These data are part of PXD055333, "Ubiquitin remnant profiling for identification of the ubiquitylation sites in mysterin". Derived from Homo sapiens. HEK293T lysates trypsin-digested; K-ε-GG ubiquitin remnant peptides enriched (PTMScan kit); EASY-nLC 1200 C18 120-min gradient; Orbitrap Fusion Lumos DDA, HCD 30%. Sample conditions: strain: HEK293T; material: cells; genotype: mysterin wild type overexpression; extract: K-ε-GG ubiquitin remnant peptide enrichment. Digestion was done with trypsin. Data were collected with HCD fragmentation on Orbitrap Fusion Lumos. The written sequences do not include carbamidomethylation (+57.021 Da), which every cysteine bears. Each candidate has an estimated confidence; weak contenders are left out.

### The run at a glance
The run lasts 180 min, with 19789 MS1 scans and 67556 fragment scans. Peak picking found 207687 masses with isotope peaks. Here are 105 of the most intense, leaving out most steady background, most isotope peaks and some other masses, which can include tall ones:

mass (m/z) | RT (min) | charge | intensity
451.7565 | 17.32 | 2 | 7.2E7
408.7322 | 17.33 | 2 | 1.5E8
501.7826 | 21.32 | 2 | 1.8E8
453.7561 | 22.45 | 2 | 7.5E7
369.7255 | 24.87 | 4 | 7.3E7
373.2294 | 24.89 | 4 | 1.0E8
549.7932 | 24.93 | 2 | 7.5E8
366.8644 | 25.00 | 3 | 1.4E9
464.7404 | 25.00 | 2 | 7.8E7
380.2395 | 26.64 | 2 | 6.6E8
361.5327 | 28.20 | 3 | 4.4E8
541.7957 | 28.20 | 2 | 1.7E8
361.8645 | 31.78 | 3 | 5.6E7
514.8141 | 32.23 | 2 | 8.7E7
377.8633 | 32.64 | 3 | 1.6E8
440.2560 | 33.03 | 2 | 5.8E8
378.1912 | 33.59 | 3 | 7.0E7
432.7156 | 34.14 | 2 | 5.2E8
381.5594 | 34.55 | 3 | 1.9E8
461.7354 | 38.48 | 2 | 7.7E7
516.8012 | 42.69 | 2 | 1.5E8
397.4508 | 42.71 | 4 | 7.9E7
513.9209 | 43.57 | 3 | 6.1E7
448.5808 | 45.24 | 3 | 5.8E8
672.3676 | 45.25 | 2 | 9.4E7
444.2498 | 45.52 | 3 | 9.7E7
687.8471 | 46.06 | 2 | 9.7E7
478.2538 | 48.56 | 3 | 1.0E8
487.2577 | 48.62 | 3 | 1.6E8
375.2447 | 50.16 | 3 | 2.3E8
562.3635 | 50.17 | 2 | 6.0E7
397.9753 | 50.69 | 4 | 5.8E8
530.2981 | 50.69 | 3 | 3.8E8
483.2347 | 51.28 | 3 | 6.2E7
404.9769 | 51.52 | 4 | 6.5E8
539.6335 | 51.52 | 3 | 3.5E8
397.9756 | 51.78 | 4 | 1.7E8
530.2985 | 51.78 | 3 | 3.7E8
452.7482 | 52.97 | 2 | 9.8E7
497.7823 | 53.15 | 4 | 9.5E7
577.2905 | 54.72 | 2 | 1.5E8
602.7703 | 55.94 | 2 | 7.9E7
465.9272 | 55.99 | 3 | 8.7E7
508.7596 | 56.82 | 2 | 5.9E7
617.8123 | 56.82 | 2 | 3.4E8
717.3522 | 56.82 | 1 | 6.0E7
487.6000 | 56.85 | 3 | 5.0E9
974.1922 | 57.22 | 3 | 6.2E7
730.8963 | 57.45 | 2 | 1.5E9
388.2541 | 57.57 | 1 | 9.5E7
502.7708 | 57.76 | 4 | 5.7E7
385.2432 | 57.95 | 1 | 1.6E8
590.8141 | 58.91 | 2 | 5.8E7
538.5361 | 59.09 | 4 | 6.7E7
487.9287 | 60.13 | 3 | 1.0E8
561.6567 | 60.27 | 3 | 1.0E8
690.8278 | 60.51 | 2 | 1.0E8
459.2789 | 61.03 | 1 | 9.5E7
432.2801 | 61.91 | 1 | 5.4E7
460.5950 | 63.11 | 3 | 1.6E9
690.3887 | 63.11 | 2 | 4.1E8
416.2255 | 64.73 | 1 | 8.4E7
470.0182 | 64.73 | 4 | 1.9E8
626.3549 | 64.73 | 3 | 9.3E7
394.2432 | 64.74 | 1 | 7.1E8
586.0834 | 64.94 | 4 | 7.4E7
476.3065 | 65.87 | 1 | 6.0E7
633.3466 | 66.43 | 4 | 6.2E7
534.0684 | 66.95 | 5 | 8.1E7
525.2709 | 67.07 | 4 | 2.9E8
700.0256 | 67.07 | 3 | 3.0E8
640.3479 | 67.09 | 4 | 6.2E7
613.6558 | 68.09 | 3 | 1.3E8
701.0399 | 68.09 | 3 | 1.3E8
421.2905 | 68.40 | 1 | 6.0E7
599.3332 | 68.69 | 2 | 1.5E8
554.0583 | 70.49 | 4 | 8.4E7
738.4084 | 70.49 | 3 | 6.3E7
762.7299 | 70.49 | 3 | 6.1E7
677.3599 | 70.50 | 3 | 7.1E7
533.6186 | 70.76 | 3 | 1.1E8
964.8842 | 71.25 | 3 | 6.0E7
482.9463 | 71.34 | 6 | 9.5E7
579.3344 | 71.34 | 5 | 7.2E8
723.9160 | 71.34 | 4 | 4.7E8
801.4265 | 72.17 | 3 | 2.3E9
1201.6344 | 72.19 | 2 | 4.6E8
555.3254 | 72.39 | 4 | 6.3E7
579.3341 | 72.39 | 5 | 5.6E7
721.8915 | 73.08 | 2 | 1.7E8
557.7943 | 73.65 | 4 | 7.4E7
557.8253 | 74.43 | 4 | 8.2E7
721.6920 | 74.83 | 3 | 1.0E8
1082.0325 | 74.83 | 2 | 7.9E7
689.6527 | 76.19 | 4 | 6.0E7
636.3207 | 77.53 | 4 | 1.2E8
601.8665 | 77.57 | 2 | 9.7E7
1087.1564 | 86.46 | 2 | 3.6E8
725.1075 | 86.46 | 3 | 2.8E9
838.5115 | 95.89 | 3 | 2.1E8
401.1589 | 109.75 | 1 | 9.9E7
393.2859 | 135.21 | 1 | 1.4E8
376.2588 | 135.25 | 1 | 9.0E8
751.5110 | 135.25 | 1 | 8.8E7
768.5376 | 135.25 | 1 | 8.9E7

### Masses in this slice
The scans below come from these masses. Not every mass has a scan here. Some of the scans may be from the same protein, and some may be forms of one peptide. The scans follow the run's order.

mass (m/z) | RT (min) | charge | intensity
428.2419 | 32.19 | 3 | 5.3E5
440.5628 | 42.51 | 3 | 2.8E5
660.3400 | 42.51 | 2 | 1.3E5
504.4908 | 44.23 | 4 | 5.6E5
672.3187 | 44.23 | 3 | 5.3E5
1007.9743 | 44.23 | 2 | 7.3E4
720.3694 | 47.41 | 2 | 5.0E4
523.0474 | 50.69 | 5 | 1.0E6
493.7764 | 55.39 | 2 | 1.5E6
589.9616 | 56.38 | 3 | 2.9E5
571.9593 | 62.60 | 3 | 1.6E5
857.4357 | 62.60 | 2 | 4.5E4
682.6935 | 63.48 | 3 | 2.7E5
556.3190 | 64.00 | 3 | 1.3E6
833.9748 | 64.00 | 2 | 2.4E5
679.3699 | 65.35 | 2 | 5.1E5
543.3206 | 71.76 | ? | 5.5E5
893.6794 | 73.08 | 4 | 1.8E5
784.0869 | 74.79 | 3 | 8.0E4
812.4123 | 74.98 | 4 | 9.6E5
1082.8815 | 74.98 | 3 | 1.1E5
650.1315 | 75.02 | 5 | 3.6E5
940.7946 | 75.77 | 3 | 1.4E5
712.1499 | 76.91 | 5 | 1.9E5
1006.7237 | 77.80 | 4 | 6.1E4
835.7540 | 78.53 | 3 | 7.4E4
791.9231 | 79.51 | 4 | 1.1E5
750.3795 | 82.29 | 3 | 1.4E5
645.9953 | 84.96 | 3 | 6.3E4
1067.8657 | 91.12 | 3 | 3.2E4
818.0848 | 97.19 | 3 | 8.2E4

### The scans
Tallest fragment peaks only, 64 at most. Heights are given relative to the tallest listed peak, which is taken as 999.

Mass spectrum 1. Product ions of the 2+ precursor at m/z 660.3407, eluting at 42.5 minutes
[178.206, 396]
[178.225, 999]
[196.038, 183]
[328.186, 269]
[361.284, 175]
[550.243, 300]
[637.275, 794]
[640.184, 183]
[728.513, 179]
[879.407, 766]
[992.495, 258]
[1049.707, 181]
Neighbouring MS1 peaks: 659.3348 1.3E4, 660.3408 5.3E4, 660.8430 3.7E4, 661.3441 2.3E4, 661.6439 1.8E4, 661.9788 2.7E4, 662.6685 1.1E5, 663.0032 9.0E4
Sequence: LDVIK(+114.04)SGCSAR
Match confidence: probable
Other possibilities: none in contention
Fragment ions:
[178.206, 396] = ?
[178.225, 999] = ?
[196.038, 183] = ?
[328.186, 269] = b3
[361.284, 175] = ?
[550.243, 300] = y5
[637.275, 794] = y6
[640.184, 183] = ?
[728.513, 179] = ?
[879.407, 766] = y7
[992.495, 258] = y8
[1049.707, 181] = ?

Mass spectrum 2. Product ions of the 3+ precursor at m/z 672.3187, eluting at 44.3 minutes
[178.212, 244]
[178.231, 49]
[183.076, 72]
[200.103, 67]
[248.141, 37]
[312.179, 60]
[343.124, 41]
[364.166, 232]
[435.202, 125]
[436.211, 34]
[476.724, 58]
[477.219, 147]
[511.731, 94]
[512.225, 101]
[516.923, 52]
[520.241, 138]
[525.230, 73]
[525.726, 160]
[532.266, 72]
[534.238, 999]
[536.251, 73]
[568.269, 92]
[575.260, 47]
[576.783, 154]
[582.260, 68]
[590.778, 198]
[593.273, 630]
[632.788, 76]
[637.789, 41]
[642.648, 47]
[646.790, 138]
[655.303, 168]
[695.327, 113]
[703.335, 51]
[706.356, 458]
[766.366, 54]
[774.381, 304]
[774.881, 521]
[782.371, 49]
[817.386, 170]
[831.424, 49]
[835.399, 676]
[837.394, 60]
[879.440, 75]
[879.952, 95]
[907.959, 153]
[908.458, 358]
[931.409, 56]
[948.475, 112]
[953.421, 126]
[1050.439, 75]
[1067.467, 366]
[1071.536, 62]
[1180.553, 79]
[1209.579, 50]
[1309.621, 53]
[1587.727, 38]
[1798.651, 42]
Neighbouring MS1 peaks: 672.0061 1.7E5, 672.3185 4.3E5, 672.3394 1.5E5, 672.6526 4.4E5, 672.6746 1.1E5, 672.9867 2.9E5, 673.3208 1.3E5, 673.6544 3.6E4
Sequence: TGVHHYSGNNIELGTACGK
Match confidence: confident
Other possibilities: none in contention
Fragment ions:
[178.212, 244] = ?
[178.231, 49] = ?
[183.076, 72] = ?
[200.103, 67] = ?
[248.141, 37] = ?
[312.179, 60] = ?
[343.124, 41] = ?
[364.166, 232] = y3
[435.202, 125] = y4
[436.211, 34] = ?
[476.724, 58] = ?
[477.219, 147] = b9^2
[511.731, 94] = ?
[512.225, 101] = ?
[516.923, 52] = ?
[520.241, 138] = ?
[525.230, 73] = b10-18^2
[525.726, 160] = b10-17^2
[532.266, 72] = b5
[534.238, 999] = b10^2
[536.251, 73] = y5
[568.269, 92] = ?
[575.260, 47] = y6-18
[576.783, 154] = ?
[582.260, 68] = ?
[590.778, 198] = b11^2
[593.273, 630] = y6
[632.788, 76] = ?
[637.789, 41] = ?
[642.648, 47] = ?
[646.790, 138] = b12-17^2
[655.303, 168] = b12^2
[695.327, 113] = b6
[703.335, 51] = b13-17^2
[706.356, 458] = y7
[766.366, 54] = ?
[774.381, 304] = ?
[774.881, 521] = ?
[782.371, 49] = ?
[817.386, 170] = y8-18
[831.424, 49] = ?
[835.399, 676] = y8
[837.394, 60] = ?
[879.440, 75] = ?
[879.952, 95] = ?
[907.959, 153] = ?
[908.458, 358] = ?
[931.409, 56] = ?
[948.475, 112] = y9
[953.421, 126] = b9
[1050.439, 75] = b10-17
[1067.467, 366] = b10
[1071.536, 62] = ?
[1180.553, 79] = b11
[1209.579, 50] = ?
[1309.621, 53] = ?
[1587.727, 38] = ?
[1798.651, 42] = ?

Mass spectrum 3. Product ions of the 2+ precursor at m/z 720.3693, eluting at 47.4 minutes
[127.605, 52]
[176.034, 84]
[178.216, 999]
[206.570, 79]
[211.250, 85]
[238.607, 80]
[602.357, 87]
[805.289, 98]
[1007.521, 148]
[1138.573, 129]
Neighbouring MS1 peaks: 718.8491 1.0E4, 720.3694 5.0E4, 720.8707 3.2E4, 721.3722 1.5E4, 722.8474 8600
Sequence: TSLMNQYVNK(+114.04)K
Match confidence: likely
Other possibilities: TSLMNQYVNKK(+114.04), unlikely
Fragment ions, taking the likeliest candidate:
[127.605, 52] = ?
[176.034, 84] = ?
[178.216, 999] = ?
[206.570, 79] = ?
[211.250, 85] = ?
[238.607, 80] = ?
[602.357, 87] = y4
[805.289, 98] = ?
[1007.521, 148] = y7
[1138.573, 129] = y8

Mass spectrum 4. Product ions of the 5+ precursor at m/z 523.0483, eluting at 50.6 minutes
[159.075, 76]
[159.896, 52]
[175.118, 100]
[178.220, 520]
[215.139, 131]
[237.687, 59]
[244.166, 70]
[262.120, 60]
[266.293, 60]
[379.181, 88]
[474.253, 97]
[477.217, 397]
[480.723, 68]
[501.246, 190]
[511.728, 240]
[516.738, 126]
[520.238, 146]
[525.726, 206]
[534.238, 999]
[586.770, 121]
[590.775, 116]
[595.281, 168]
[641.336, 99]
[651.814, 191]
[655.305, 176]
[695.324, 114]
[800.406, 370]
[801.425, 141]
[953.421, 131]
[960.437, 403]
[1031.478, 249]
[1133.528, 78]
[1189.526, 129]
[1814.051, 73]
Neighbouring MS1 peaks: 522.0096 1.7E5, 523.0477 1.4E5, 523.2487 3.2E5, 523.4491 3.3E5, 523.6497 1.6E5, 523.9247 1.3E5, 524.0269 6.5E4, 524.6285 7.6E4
Against scan 2, this peptide measures about 596.27 Da heavier. Shared peaks include that scan's b6, b9, b9^2, b10^2, b11^2 and b12^2. Shifted by that mass: scan 2's y3 to 960.44 (y6 here), y4 to 1031.48 (y7 here), y6 to 1189.53 (y9 here).
Sequence: TGVHHYSGNNIELGTACGK(+114.04)YYR
Match confidence: confident
Other possibilities: none in contention
Fragment ions:
[159.075, 76] = b2
[159.896, 52] = ?
[175.118, 100] = y1
[178.220, 520] = ?
[215.139, 131] = ?
[237.687, 59] = ?
[244.166, 70] = ?
[262.120, 60] = ?
[266.293, 60] = ?
[379.181, 88] = ?
[474.253, 97] = ?
[477.217, 397] = b9^2
[480.723, 68] = y6^2
[501.246, 190] = y3
[511.728, 240] = ?
[516.738, 126] = ?
[520.238, 146] = ?
[525.726, 206] = b10-17^2
[534.238, 999] = b10^2
[586.770, 121] = y9-17^2
[590.775, 116] = b11^2
[595.281, 168] = y9^2
[641.336, 99] = ?
[651.814, 191] = y10^2
[655.305, 176] = b12^2
[695.324, 114] = b6
[800.406, 370] = y5
[801.425, 141] = ?
[953.421, 131] = b9
[960.437, 403] = y6
[1031.478, 249] = y7
[1133.528, 78] = ?
[1189.526, 129] = y9
[1814.051, 73] = ?

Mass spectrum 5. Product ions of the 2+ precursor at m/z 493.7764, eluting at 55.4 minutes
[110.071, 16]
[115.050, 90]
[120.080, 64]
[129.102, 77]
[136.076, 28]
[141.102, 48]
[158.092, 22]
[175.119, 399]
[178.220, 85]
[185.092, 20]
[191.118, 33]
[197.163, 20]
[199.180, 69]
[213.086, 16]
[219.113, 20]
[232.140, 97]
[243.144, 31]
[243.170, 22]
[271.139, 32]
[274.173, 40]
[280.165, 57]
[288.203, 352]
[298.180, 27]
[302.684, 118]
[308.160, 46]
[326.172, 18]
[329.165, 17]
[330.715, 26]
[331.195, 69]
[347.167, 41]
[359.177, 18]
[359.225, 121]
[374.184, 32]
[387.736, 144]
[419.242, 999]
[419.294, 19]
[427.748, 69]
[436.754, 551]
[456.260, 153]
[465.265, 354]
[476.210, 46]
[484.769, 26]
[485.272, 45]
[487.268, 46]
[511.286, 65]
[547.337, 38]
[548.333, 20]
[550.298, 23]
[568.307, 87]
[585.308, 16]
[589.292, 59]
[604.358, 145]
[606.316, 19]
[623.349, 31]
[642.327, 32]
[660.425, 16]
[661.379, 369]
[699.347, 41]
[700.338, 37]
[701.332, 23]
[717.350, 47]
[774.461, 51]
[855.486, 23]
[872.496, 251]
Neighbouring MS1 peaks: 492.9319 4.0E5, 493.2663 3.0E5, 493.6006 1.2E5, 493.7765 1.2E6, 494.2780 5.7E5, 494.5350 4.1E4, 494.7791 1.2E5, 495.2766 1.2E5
Sequence: (-17.03)-QTLK(+114.04)MIR
Match confidence: confident
Other possibilities: none in contention
Fragment ions:
[110.071, 16] = ?
[115.050, 90] = ?
[120.080, 64] = ?
[129.102, 77] = ?
[136.076, 28] = ?
[141.102, 48] = ?
[158.092, 22] = y1-17
[175.119, 399] = y1
[178.220, 85] = ?
[185.092, 20] = a2
[191.118, 33] = ?
[197.163, 20] = ?
[199.180, 69] = ?
[213.086, 16] = b2
[219.113, 20] = ?
[232.140, 97] = ?
[243.144, 31] = ?
[243.170, 22] = ?
[271.139, 32] = ?
[274.173, 40] = ?
[280.165, 57] = ?
[288.203, 352] = y2
[298.180, 27] = ?
[302.684, 118] = ?
[308.160, 46] = b3-18
[326.172, 18] = b3
[329.165, 17] = ?
[330.715, 26] = ?
[331.195, 69] = y4^2
[347.167, 41] = ?
[359.177, 18] = ?
[359.225, 121] = ?
[374.184, 32] = int. K(+114.04)M
[387.736, 144] = y5^2
[419.242, 999] = y3
[419.294, 19] = ?
[427.748, 69] = ?
[436.754, 551] = ?
[456.260, 153] = ?
[465.265, 354] = ?
[476.210, 46] = ?
[484.769, 26] = precursor-18^2
[485.272, 45] = ?
[487.268, 46] = int. LK(+114.04)M
[511.286, 65] = ?
[547.337, 38] = ?
[548.333, 20] = ?
[550.298, 23] = b4-18
[568.307, 87] = b4
[585.308, 16] = ?
[589.292, 59] = ?
[604.358, 145] = ?
[606.316, 19] = ?
[623.349, 31] = ?
[642.327, 32] = ?
[660.425, 16] = ?
[661.379, 369] = y4
[699.347, 41] = b5
[700.338, 37] = ?
[701.332, 23] = ?
[717.350, 47] = ?
[774.461, 51] = y5
[855.486, 23] = ?
[872.496, 251] = ?

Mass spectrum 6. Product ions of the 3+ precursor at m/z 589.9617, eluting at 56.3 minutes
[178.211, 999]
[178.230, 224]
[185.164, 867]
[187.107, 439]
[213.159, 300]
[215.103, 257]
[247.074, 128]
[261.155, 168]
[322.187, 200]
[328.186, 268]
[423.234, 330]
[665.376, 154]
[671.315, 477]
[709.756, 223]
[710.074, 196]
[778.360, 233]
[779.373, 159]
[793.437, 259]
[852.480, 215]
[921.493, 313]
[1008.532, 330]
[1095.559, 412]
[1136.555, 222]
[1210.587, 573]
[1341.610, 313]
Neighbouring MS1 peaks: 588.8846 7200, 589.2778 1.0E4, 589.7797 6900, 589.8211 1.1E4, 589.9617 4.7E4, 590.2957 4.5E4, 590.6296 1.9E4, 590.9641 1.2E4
Sequence: IVDVMDSSQQK(+114.04)TFR
Match confidence: confident
Other possibilities: none in contention
Fragment ions:
[178.211, 999] = ?
[178.230, 224] = ?
[185.164, 867] = a2
[187.107, 439] = int. VD-28
[213.159, 300] = b2
[215.103, 257] = int. VD
[247.074, 128] = int. MD
[261.155, 168] = ?
[322.187, 200] = y2
[328.186, 268] = b3
[423.234, 330] = y3
[665.376, 154] = y4
[671.315, 477] = y10^2
[709.756, 223] = ?
[710.074, 196] = ?
[778.360, 233] = y12^2
[779.373, 159] = ?
[793.437, 259] = y5
[852.480, 215] = ?
[921.493, 313] = y6
[1008.532, 330] = y7
[1095.559, 412] = y8
[1136.555, 222] = ?
[1210.587, 573] = y9
[1341.610, 313] = y10

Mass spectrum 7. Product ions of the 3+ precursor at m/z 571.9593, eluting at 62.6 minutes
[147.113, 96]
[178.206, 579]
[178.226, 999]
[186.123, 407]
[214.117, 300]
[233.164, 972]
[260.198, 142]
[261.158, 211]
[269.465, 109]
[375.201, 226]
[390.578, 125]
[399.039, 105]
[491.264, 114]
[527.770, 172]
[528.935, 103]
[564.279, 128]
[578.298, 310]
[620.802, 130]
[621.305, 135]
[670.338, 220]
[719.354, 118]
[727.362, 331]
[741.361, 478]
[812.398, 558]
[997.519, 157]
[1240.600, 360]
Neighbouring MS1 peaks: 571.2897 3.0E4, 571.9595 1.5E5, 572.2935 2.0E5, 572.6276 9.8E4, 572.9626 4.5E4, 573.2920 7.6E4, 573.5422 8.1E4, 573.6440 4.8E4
Sequence: FINVGEK(+114.04)AYSCALK
Match confidence: confident
Other possibilities: none in contention
Fragment ions:
[147.113, 96] = y1
[178.206, 579] = ?
[178.226, 999] = ?
[186.123, 407] = int. NV-28
[214.117, 300] = int. NV
[233.164, 972] = a2
[260.198, 142] = y2
[261.158, 211] = b2
[269.465, 109] = ?
[375.201, 226] = b3
[390.578, 125] = ?
[399.039, 105] = ?
[491.264, 114] = y4
[527.770, 172] = y8^2
[528.935, 103] = ?
[564.279, 128] = int. K(+114.04)AYS
[578.298, 310] = y5
[620.802, 130] = y10^2
[621.305, 135] = y10^2+i
[670.338, 220] = y11^2
[719.354, 118] = ?
[727.362, 331] = y12^2
[741.361, 478] = y6
[812.398, 558] = y7
[997.519, 157] = ?
[1240.600, 360] = y10

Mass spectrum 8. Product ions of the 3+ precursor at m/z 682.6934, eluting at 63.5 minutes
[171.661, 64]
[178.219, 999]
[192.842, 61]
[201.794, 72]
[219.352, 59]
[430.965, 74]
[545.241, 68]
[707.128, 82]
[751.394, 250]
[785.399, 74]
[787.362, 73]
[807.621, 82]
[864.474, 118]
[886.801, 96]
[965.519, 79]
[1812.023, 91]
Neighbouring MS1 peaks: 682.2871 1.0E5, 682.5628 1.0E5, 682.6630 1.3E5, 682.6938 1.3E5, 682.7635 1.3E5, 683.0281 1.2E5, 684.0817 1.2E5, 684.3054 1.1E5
Sequence: K(+114.04)FSNQYKATIGADFLTK
Match confidence: possible
Other possibilities: KFSNQYK(+114.04)ATIGADFLTK, unlikely
Fragment ions, taking the likeliest candidate:
[171.661, 64] = ?
[178.219, 999] = ?
[192.842, 61] = ?
[201.794, 72] = ?
[219.352, 59] = ?
[430.965, 74] = ?
[545.241, 68] = ?
[707.128, 82] = ?
[751.394, 250] = y7
[785.399, 74] = ?
[787.362, 73] = ?
[807.621, 82] = ?
[864.474, 118] = y8
[886.801, 96] = ?
[965.519, 79] = y9
[1812.023, 91] = ?

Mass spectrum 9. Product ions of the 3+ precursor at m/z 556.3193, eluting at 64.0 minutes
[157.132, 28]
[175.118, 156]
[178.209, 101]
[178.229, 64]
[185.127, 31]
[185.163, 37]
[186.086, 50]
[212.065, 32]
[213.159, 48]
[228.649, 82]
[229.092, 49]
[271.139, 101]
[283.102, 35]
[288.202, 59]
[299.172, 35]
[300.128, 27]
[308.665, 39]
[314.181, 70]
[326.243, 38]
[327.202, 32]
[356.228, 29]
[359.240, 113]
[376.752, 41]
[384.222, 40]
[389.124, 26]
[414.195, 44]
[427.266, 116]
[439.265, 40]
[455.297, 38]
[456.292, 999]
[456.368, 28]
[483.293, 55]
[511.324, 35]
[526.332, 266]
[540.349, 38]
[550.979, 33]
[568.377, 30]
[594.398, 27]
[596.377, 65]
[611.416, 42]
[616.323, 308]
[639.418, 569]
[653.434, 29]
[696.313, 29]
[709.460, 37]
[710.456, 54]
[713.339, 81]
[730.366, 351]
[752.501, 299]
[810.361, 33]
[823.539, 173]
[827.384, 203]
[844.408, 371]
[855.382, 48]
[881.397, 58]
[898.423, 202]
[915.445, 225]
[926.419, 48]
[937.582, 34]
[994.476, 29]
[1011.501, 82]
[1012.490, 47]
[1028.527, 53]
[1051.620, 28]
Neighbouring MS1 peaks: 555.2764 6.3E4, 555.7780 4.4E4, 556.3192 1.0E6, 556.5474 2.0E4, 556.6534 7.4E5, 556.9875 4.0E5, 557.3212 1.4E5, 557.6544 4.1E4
Sequence: AK(+114.04)LVILANNCPALR
Match confidence: confident
Other possibilities: none in contention
Fragment ions:
[157.132, 28] = int. LA-28
[175.118, 156] = y1
[178.209, 101] = ?
[178.229, 64] = ?
[185.127, 31] = int. LA
[185.163, 37] = int. LV-28
[186.086, 50] = int. AN
[212.065, 32] = ?
[213.159, 48] = int. LV
[228.649, 82] = y4^2
[229.092, 49] = int. NN
[271.139, 101] = ?
[283.102, 35] = ?
[288.202, 59] = y2
[299.172, 35] = int. LAN
[300.128, 27] = int. ANN
[308.665, 39] = y5^2
[314.181, 70] = b2
[326.243, 38] = int. LVI
[327.202, 32] = ?
[356.228, 29] = int. K(+114.04)L
[359.240, 113] = y3
[376.752, 41] = b6^2
[384.222, 40] = ?
[389.124, 26] = int. NNC
[414.195, 44] = y7-17^2
[427.266, 116] = b3
[439.265, 40] = y4-17
[455.297, 38] = int. K(+114.04)LV
[456.292, 999] = y4
[456.368, 28] = ?
[483.293, 55] = ?
[511.324, 35] = ?
[526.332, 266] = b4
[540.349, 38] = ?
[550.979, 33] = ?
[568.377, 30] = int. K(+114.04)LVI
[594.398, 27] = ?
[596.377, 65] = ?
[611.416, 42] = ?
[616.323, 308] = y5
[639.418, 569] = b5
[653.434, 29] = ?
[696.313, 29] = ?
[709.460, 37] = ?
[710.456, 54] = ?
[713.339, 81] = y6-17
[730.366, 351] = y6
[752.501, 299] = b6
[810.361, 33] = ?
[823.539, 173] = b7
[827.384, 203] = y7-17
[844.408, 371] = y7
[855.382, 48] = ?
[881.397, 58] = ?
[898.423, 202] = y8-17
[915.445, 225] = y8
[926.419, 48] = ?
[937.582, 34] = b8
[994.476, 29] = ?
[1011.501, 82] = y9-17
[1012.490, 47] = ?
[1028.527, 53] = y9
[1051.620, 28] = b9

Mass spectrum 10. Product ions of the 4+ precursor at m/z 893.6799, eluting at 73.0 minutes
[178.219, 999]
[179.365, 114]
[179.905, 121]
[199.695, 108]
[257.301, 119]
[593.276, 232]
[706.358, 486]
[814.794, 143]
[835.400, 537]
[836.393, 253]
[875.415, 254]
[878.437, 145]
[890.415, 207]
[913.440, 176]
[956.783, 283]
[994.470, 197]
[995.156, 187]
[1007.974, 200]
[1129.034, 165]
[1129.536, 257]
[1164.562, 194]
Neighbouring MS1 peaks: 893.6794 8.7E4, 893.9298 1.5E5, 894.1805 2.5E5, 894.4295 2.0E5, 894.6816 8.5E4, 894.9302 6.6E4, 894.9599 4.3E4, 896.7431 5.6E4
Compared with scan 2, this peptide measures about 1556.76 Da heavier. Shared peaks include scan 2's y6, y7 and y8.
Sequence: KSEIEYYAM(+15.99)LAK(+114.04)TGVHHYSGNNIELGTACGK
Match confidence: probable
Other possibilities: none in contention
Fragment ions:
[178.219, 999] = ?
[179.365, 114] = ?
[179.905, 121] = ?
[199.695, 108] = ?
[257.301, 119] = ?
[593.276, 232] = y6
[706.358, 486] = y7
[814.794, 143] = ?
[835.400, 537] = y8
[836.393, 253] = ?
[875.415, 254] = b22^3
[878.437, 145] = ?
[890.415, 207] = ?
[913.440, 176] = b7
[956.783, 283] = ?
[994.470, 197] = ?
[995.156, 187] = ?
[1007.974, 200] = y19^2
[1129.034, 165] = y20^2
[1129.536, 257] = y20^2+i
[1164.562, 194] = y21^2

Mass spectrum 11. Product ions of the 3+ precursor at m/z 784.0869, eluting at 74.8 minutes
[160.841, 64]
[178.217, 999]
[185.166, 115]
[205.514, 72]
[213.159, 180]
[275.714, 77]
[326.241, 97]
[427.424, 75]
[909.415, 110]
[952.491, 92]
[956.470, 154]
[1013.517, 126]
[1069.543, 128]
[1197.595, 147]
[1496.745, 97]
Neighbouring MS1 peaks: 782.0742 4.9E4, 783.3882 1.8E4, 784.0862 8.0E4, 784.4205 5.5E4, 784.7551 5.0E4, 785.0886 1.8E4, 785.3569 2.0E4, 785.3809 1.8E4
Sequence: VIILGDSGVGK(+114.04)TSLMNQYVNK
Match confidence: probable
Other possibilities: none in contention
Fragment ions:
[160.841, 64] = ?
[178.217, 999] = ?
[185.166, 115] = a2
[205.514, 72] = ?
[213.159, 180] = b2
[275.714, 77] = ?
[326.241, 97] = b3
[427.424, 75] = ?
[909.415, 110] = ?
[952.491, 92] = ?
[956.470, 154] = y17^2
[1013.517, 126] = ?
[1069.543, 128] = y19^2
[1197.595, 147] = y10
[1496.745, 97] = y12

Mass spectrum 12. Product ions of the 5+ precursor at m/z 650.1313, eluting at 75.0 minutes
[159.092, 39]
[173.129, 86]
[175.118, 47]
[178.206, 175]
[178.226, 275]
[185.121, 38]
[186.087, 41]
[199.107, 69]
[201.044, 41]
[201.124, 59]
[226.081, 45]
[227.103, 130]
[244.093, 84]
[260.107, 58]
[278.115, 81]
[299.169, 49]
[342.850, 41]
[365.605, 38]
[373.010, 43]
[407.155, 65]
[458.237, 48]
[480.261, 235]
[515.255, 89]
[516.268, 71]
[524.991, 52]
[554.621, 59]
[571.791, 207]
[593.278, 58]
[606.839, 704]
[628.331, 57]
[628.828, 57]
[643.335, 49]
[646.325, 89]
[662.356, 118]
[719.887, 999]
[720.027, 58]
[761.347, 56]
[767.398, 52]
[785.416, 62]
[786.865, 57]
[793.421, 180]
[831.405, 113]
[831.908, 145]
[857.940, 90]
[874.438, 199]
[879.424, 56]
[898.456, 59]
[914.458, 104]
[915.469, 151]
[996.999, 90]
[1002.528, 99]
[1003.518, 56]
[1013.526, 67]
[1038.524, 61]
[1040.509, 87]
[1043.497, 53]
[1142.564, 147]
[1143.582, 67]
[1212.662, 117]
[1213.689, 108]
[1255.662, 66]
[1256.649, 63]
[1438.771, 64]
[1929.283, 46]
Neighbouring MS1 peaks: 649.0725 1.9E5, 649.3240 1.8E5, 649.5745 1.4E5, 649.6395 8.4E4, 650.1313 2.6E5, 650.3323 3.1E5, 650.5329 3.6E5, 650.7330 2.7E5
Sequence: NALKQETEVELYNEFPEPIKLDK(+114.04)NDR
Match confidence: confident
Other possibilities: none in contention
Fragment ions:
[159.092, 39] = ?
[173.129, 86] = ?
[175.118, 47] = y1
[178.206, 175] = ?
[178.226, 275] = ?
[185.121, 38] = ?
[186.087, 41] = b2
[199.107, 69] = int. PE-28
[201.044, 41] = ?
[201.124, 59] = ?
[226.081, 45] = int. NE-18
[227.103, 130] = int. PE
[244.093, 84] = int. NE
[260.107, 58] = ?
[278.115, 81] = int. YN
[299.169, 49] = b3
[342.850, 41] = ?
[365.605, 38] = ?
[373.010, 43] = ?
[407.155, 65] = int. YNE
[458.237, 48] = ?
[480.261, 235] = y11^3
[515.255, 89] = ?
[516.268, 71] = ?
[524.991, 52] = ?
[554.621, 59] = ?
[571.791, 207] = b10^2
[593.278, 58] = ?
[606.839, 704] = y9^2
[628.331, 57] = b11^2
[628.828, 57] = b11^2+i
[643.335, 49] = ?
[646.325, 89] = y4
[662.356, 118] = y10-18^2
[719.887, 999] = y11^2
[720.027, 58] = ?
[761.347, 56] = y5
[767.398, 52] = b7-18
[785.416, 62] = b7
[786.865, 57] = ?
[793.421, 180] = y12^2
[831.405, 113] = b14^2
[831.908, 145] = b14^2+i
[857.940, 90] = y13^2
[874.438, 199] = y6
[879.424, 56] = ?
[898.456, 59] = ?
[914.458, 104] = b8
[915.469, 151] = ?
[996.999, 90] = ?
[1002.528, 99] = y7
[1003.518, 56] = ?
[1013.526, 67] = b9
[1038.524, 61] = ?
[1040.509, 87] = ?
[1043.497, 53] = ?
[1142.564, 147] = b10
[1143.582, 67] = ?
[1212.662, 117] = y9
[1213.689, 108] = ?
[1255.662, 66] = b11
[1256.649, 63] = ?
[1438.771, 64] = y11
[1929.283, 46] = ?

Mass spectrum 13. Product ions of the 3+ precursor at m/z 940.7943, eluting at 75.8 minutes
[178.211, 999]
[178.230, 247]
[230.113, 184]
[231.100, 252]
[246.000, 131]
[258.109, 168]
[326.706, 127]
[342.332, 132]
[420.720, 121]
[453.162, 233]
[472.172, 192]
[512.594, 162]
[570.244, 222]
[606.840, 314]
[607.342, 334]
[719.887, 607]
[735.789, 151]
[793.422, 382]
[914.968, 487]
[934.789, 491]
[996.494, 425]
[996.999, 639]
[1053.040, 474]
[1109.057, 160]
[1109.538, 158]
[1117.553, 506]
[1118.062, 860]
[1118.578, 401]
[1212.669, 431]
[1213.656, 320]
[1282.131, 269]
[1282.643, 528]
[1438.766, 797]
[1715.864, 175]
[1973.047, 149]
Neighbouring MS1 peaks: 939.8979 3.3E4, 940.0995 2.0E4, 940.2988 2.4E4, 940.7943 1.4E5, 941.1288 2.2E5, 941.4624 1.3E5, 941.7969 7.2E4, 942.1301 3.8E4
Sequence: QETEVELYNEFPEPIKLDK(+114.04)NDR
Match confidence: possible
Other possibilities: QETEVELYNEFPEPIK(+114.04)LDKNDR, possible
Fragment ions, taking the likeliest candidate:
[178.211, 999] = ?
[178.230, 247] = ?
[230.113, 184] = a2
[231.100, 252] = int. ET
[246.000, 131] = ?
[258.109, 168] = b2
[326.706, 127] = ?
[342.332, 132] = ?
[420.720, 121] = ?
[453.162, 233] = ?
[472.172, 192] = ?
[512.594, 162] = ?
[570.244, 222] = b5-17
[606.840, 314] = y9^2
[607.342, 334] = y9^2+i
[719.887, 607] = y11^2
[735.789, 151] = ?
[793.422, 382] = y12^2
[914.968, 487] = y14^2
[934.789, 491] = precursor-18^3
[996.494, 425] = y15^2
[996.999, 639] = y15^2+i
[1053.040, 474] = y16^2
[1109.057, 160] = y17-17^2
[1109.538, 158] = ?
[1117.553, 506] = y17^2
[1118.062, 860] = y17^2+i
[1118.578, 401] = ?
[1212.669, 431] = y9
[1213.656, 320] = ?
[1282.131, 269] = y20^2
[1282.643, 528] = y20^2+i
[1438.766, 797] = y11
[1715.864, 175] = ?
[1973.047, 149] = ?

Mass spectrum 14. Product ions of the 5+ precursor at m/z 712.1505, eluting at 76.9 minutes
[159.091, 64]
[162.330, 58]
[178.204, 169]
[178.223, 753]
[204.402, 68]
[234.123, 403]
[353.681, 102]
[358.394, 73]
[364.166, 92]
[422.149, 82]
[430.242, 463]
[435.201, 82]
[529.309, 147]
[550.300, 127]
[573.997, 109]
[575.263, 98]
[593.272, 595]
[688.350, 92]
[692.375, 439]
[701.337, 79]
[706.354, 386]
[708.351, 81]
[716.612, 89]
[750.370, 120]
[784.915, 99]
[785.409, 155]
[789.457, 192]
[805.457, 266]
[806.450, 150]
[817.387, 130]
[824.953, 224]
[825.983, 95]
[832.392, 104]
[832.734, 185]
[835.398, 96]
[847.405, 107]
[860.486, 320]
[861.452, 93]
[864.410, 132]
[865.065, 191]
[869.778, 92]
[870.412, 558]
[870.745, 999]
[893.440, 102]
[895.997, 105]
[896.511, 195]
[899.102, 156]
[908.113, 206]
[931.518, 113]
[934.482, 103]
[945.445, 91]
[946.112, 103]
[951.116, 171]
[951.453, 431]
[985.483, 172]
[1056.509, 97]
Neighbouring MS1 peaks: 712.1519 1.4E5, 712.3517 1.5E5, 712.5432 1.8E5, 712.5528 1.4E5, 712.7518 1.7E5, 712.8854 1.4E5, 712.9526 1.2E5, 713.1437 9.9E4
Sequence: K(+114.04)SEIEYYAMLAKTGVHHYSGNNIELGTACGK picked at isotope +1
Match confidence: possible
Other possibilities: none in contention
Fragment ions:
[159.091, 64] = ?
[162.330, 58] = ?
[178.204, 169] = ?
[178.223, 753] = ?
[204.402, 68] = ?
[234.123, 403] = ?
[353.681, 102] = y7^2
[358.394, 73] = ?
[364.166, 92] = y3
[422.149, 82] = ?
[430.242, 463] = ?
[435.201, 82] = y4
[529.309, 147] = ?
[550.300, 127] = ?
[573.997, 109] = ?
[575.263, 98] = y6-18
[593.272, 595] = y6
[688.350, 92] = y7-18
[692.375, 439] = ?
[701.337, 79] = b5
[706.354, 386] = y7
[708.351, 81] = precursor-18^5
[716.612, 89] = ?
[750.370, 120] = ?
[784.915, 99] = ?
[785.409, 155] = ?
[789.457, 192] = ?
[805.457, 266] = ?
[806.450, 150] = ?
[817.387, 130] = y8-18
[824.953, 224] = ?
[825.983, 95] = ?
[832.392, 104] = ?
[832.734, 185] = ?
[835.398, 96] = y8
[847.405, 107] = ?
[860.486, 320] = ?
[861.452, 93] = ?
[864.410, 132] = b6
[865.065, 191] = ?
[869.778, 92] = ?
[870.412, 558] = y16-18^2
[870.745, 999] = ?
[893.440, 102] = ?
[895.997, 105] = ?
[896.511, 195] = ?
[899.102, 156] = ?
[908.113, 206] = ?
[931.518, 113] = ?
[934.482, 103] = ?
[945.445, 91] = ?
[946.112, 103] = ?
[951.116, 171] = ?
[951.453, 431] = ?
[985.483, 172] = ?
[1056.509, 97] = ?

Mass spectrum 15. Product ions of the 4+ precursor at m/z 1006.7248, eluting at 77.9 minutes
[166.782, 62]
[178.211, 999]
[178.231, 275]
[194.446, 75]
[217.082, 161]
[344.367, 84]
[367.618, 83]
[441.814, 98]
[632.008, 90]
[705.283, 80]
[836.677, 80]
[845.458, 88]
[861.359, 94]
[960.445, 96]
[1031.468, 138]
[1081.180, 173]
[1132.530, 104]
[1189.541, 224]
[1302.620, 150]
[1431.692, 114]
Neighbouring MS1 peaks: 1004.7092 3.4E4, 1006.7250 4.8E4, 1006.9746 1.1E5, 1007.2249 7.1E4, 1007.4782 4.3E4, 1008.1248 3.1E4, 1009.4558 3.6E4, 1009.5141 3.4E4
Sequence: SEIEYYAMLAK(+114.04)TGVHHYSGNNIELGTACGK(+114.04)YYR
Match confidence: unlikely
Other possibilities: none in contention
Fragment ions:
[166.782, 62] = ?
[178.211, 999] = ?
[178.231, 275] = ?
[194.446, 75] = ?
[217.082, 161] = b2
[344.367, 84] = ?
[367.618, 83] = ?
[441.814, 98] = ?
[632.008, 90] = ?
[705.283, 80] = ?
[836.677, 80] = ?
[845.458, 88] = ?
[861.359, 94] = ?
[960.445, 96] = y6
[1031.468, 138] = y7
[1081.180, 173] = ?
[1132.530, 104] = y8
[1189.541, 224] = y9
[1302.620, 150] = y10
[1431.692, 114] = y11

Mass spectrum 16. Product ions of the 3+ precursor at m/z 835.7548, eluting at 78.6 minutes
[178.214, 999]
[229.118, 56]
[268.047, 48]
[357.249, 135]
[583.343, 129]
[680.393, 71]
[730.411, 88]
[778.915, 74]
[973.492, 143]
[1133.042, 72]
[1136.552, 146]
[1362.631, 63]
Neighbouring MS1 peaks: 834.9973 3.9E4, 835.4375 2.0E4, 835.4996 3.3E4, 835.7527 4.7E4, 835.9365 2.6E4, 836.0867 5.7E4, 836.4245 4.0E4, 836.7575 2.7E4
Sequence: NALK(+114.04)QETEVELYNEFPEPIK
Match confidence: probable
Other possibilities: none in contention
Fragment ions:
[178.214, 999] = ?
[229.118, 56] = ?
[268.047, 48] = ?
[357.249, 135] = y3
[583.343, 129] = y5
[680.393, 71] = ?
[730.411, 88] = y6
[778.915, 74] = ?
[973.492, 143] = y8
[1133.042, 72] = ?
[1136.552, 146] = y9
[1362.631, 63] = ?

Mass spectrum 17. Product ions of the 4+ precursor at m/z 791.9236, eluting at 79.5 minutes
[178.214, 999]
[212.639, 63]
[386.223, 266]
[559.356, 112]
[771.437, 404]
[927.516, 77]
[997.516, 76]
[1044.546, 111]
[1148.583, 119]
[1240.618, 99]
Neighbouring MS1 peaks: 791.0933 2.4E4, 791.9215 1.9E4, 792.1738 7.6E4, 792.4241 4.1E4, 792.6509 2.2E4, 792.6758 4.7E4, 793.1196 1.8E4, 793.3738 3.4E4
Sequence: SGK(+114.04)LVTAVSNNTIQVHTFPEGVPDGILTR
Match confidence: possible
Other possibilities: none in contention
Fragment ions:
[178.214, 999] = ?
[212.639, 63] = ?
[386.223, 266] = b7^2
[559.356, 112] = y5
[771.437, 404] = b7
[927.516, 77] = y9
[997.516, 76] = b28^3
[1044.546, 111] = ?
[1148.583, 119] = ?
[1240.618, 99] = ?

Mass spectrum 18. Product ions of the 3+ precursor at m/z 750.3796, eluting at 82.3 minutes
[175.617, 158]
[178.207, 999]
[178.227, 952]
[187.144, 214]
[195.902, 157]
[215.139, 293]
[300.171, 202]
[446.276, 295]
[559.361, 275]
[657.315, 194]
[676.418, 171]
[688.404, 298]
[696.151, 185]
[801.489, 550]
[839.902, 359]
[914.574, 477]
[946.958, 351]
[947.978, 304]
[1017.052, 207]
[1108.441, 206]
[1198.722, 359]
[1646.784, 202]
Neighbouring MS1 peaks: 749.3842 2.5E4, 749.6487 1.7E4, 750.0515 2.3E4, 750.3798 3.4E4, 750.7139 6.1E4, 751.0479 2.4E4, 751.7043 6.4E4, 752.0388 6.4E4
Sequence: GTGFDGDQCLGVQLLELGK(+114.04)K
Match confidence: probable
Other possibilities: none in contention
Fragment ions:
[175.617, 158] = ?
[178.207, 999] = ?
[178.227, 952] = ?
[187.144, 214] = ?
[195.902, 157] = ?
[215.139, 293] = ?
[300.171, 202] = ?
[446.276, 295] = y3
[559.361, 275] = y4
[657.315, 194] = ?
[676.418, 171] = ?
[688.404, 298] = y5
[696.151, 185] = ?
[801.489, 550] = y6
[839.902, 359] = ?
[914.574, 477] = y7
[946.958, 351] = ?
[947.978, 304] = ?
[1017.052, 207] = ?
[1108.441, 206] = b11
[1198.722, 359] = y10
[1646.784, 202] = ?

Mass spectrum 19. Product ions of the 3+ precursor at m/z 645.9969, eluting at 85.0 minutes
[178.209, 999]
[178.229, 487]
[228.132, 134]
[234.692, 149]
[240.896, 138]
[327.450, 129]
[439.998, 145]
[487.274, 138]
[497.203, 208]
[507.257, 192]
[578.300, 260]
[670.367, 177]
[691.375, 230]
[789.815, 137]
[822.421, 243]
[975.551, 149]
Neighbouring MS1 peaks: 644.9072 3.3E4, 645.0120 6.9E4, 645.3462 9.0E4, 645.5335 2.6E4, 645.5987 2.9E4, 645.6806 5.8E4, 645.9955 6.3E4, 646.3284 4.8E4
Sequence: EQQELLMK(+114.04)MLALSCK
Match confidence: probable
Other possibilities: none in contention
Fragment ions:
[178.209, 999] = ?
[178.229, 487] = ?
[228.132, 134] = ?
[234.692, 149] = ?
[240.896, 138] = ?
[327.450, 129] = ?
[439.998, 145] = ?
[487.274, 138] = ?
[497.203, 208] = b4-18
[507.257, 192] = y4
[578.300, 260] = y5
[670.367, 177] = ?
[691.375, 230] = y6
[789.815, 137] = ?
[822.421, 243] = y7
[975.551, 149] = ?

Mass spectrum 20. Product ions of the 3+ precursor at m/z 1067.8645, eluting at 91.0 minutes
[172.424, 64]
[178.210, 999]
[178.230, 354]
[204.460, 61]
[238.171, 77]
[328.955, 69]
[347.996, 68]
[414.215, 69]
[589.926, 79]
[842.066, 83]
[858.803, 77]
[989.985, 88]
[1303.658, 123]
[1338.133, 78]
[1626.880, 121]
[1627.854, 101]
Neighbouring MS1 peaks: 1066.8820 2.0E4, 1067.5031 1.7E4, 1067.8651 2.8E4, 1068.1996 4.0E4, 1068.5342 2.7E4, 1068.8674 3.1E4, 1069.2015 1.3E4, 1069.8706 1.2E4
Sequence: VWQISDQTCAISWPLLQK(+114.04)CNDVINAK
Match confidence: possible
Other possibilities: VWQISDQTCAISWPLLQKCNDVINAK(+114.04), unlikely
Fragment ions, taking the likeliest candidate:
[172.424, 64] = ?
[178.210, 999] = ?
[178.230, 354] = ?
[204.460, 61] = ?
[238.171, 77] = ?
[328.955, 69] = ?
[347.996, 68] = ?
[414.215, 69] = b3
[589.926, 79] = ?
[842.066, 83] = ?
[858.803, 77] = ?
[989.985, 88] = ?
[1303.658, 123] = y10
[1338.133, 78] = y22^2
[1626.880, 121] = y13
[1627.854, 101] = ?

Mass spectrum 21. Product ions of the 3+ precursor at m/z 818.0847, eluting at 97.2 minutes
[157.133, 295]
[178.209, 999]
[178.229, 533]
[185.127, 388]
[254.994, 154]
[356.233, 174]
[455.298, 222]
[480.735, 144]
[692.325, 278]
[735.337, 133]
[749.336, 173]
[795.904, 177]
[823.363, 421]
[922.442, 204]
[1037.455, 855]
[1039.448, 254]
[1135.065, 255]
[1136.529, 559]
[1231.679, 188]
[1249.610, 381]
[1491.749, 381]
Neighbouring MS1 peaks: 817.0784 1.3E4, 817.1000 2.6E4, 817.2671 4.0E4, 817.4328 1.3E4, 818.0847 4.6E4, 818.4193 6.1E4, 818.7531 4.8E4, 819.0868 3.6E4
Sequence: IAAGSSDFLVK(+114.04)IVDVMDSSQQK
Match confidence: probable
Other possibilities: none in contention
Fragment ions:
[157.133, 295] = a2
[178.209, 999] = ?
[178.229, 533] = ?
[185.127, 388] = b2
[254.994, 154] = ?
[356.233, 174] = ?
[455.298, 222] = int. LVK(+114.04)
[480.735, 144] = ?
[692.325, 278] = y6
[735.337, 133] = ?
[749.336, 173] = b8
[795.904, 177] = y13^2
[823.363, 421] = y7
[922.442, 204] = y8
[1037.455, 855] = y9
[1039.448, 254] = ?
[1135.065, 255] = ?
[1136.529, 559] = y10
[1231.679, 188] = ?
[1249.610, 381] = y11
[1491.749, 381] = y12

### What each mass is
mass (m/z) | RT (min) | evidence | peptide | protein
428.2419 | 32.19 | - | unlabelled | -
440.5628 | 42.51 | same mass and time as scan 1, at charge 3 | LDVIK(+114.04)SGCSAR | NEK9
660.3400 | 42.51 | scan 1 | LDVIK(+114.04)SGCSAR | NEK9
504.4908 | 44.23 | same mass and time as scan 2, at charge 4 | TGVHHYSGNNIELGTACGK | RPL30
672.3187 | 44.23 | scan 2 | TGVHHYSGNNIELGTACGK | RPL30
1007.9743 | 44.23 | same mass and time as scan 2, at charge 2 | TGVHHYSGNNIELGTACGK | RPL30
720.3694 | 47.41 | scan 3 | TSLMNQYVNK(+114.04)K (site uncertain) | RAB7A
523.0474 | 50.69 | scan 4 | TGVHHYSGNNIELGTACGK(+114.04)YYR | RPL30
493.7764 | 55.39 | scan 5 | (-17.03)-QTLK(+114.04)MIR | RPL30
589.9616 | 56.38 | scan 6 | IVDVMDSSQQK(+114.04)TFR | WDHD1
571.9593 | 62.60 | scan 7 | FINVGEK(+114.04)AYSCALK | WDHD1
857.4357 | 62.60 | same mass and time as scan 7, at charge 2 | FINVGEK(+114.04)AYSCALK | WDHD1
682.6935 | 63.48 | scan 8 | K(+114.04)FSNQYKATIGADFLTK (only a guess) | RAB7A, if the peptide is right
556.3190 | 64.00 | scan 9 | AK(+114.04)LVILANNCPALR | RPL30
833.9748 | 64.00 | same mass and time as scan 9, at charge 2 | AK(+114.04)LVILANNCPALR | RPL30
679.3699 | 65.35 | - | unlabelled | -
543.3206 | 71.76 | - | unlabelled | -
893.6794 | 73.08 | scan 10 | KSEIEYYAM(+15.99)LAK(+114.04)TGVHHYSGNNIELGTACGK | RPL30
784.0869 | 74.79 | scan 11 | VIILGDSGVGK(+114.04)TSLMNQYVNK | RAB7A
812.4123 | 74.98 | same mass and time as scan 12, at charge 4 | NALKQETEVELYNEFPEPIKLDK(+114.04)NDR | RAB7A
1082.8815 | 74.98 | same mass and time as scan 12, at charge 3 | NALKQETEVELYNEFPEPIKLDK(+114.04)NDR | RAB7A
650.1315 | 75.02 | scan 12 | NALKQETEVELYNEFPEPIKLDK(+114.04)NDR | RAB7A
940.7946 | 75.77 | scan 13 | QETEVELYNEFPEPIKLDK(+114.04)NDR (site uncertain) | RAB7A
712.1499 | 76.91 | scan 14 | K(+114.04)SEIEYYAMLAKTGVHHYSGNNIELGTACGK picked at isotope +1 (uncertain) | RPL30, if the peptide is right
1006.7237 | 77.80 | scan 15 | SEIEYYAMLAK(+114.04)TGVHHYSGNNIELGTACGK(+114.04)YYR (only a guess) | RPL30, if the peptide is right
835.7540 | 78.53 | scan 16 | NALK(+114.04)QETEVELYNEFPEPIK | RAB7A
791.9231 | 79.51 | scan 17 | SGK(+114.04)LVTAVSNNTIQVHTFPEGVPDGILTR (uncertain) | WDHD1, if the peptide is right
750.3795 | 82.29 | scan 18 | GTGFDGDQCLGVQLLELGK(+114.04)K | WDHD1
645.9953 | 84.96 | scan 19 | EQQELLMK(+114.04)MLALSCK | WDHD1
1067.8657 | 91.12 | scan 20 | VWQISDQTCAISWPLLQK(+114.04)CNDVINAK (uncertain) | WDHD1, if the peptide is right
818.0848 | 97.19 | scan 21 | IAAGSSDFLVK(+114.04)IVDVMDSSQQK | WDHD1

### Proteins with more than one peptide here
- Scans 2, 4, 5, 9 and 10: 5 peptides of Large ribosomal subunit protein eL30 (RPL30, P62888). These scans cover residues 33-39 and 43-90 of its 115 residues. Scans 14 and 15 may belong here too.
- Scans 3, 11, 12, 13 and 16: 5 peptides of Ras-related protein Rab-7a (RAB7A, P51149). These scans cover residues 11-32 and 172-197 of its 207 residues. Scan 8 may belong here too.
- Scans 6, 7, 18, 19 and 21: 5 peptides of WD repeat and HMG-box DNA-binding protein 1 (WDHD1, O75717). These scans cover residues 50-63, 109-133, 590-609 and 760-774 of its 1129 residues. Scans 17 and 20 may belong here too.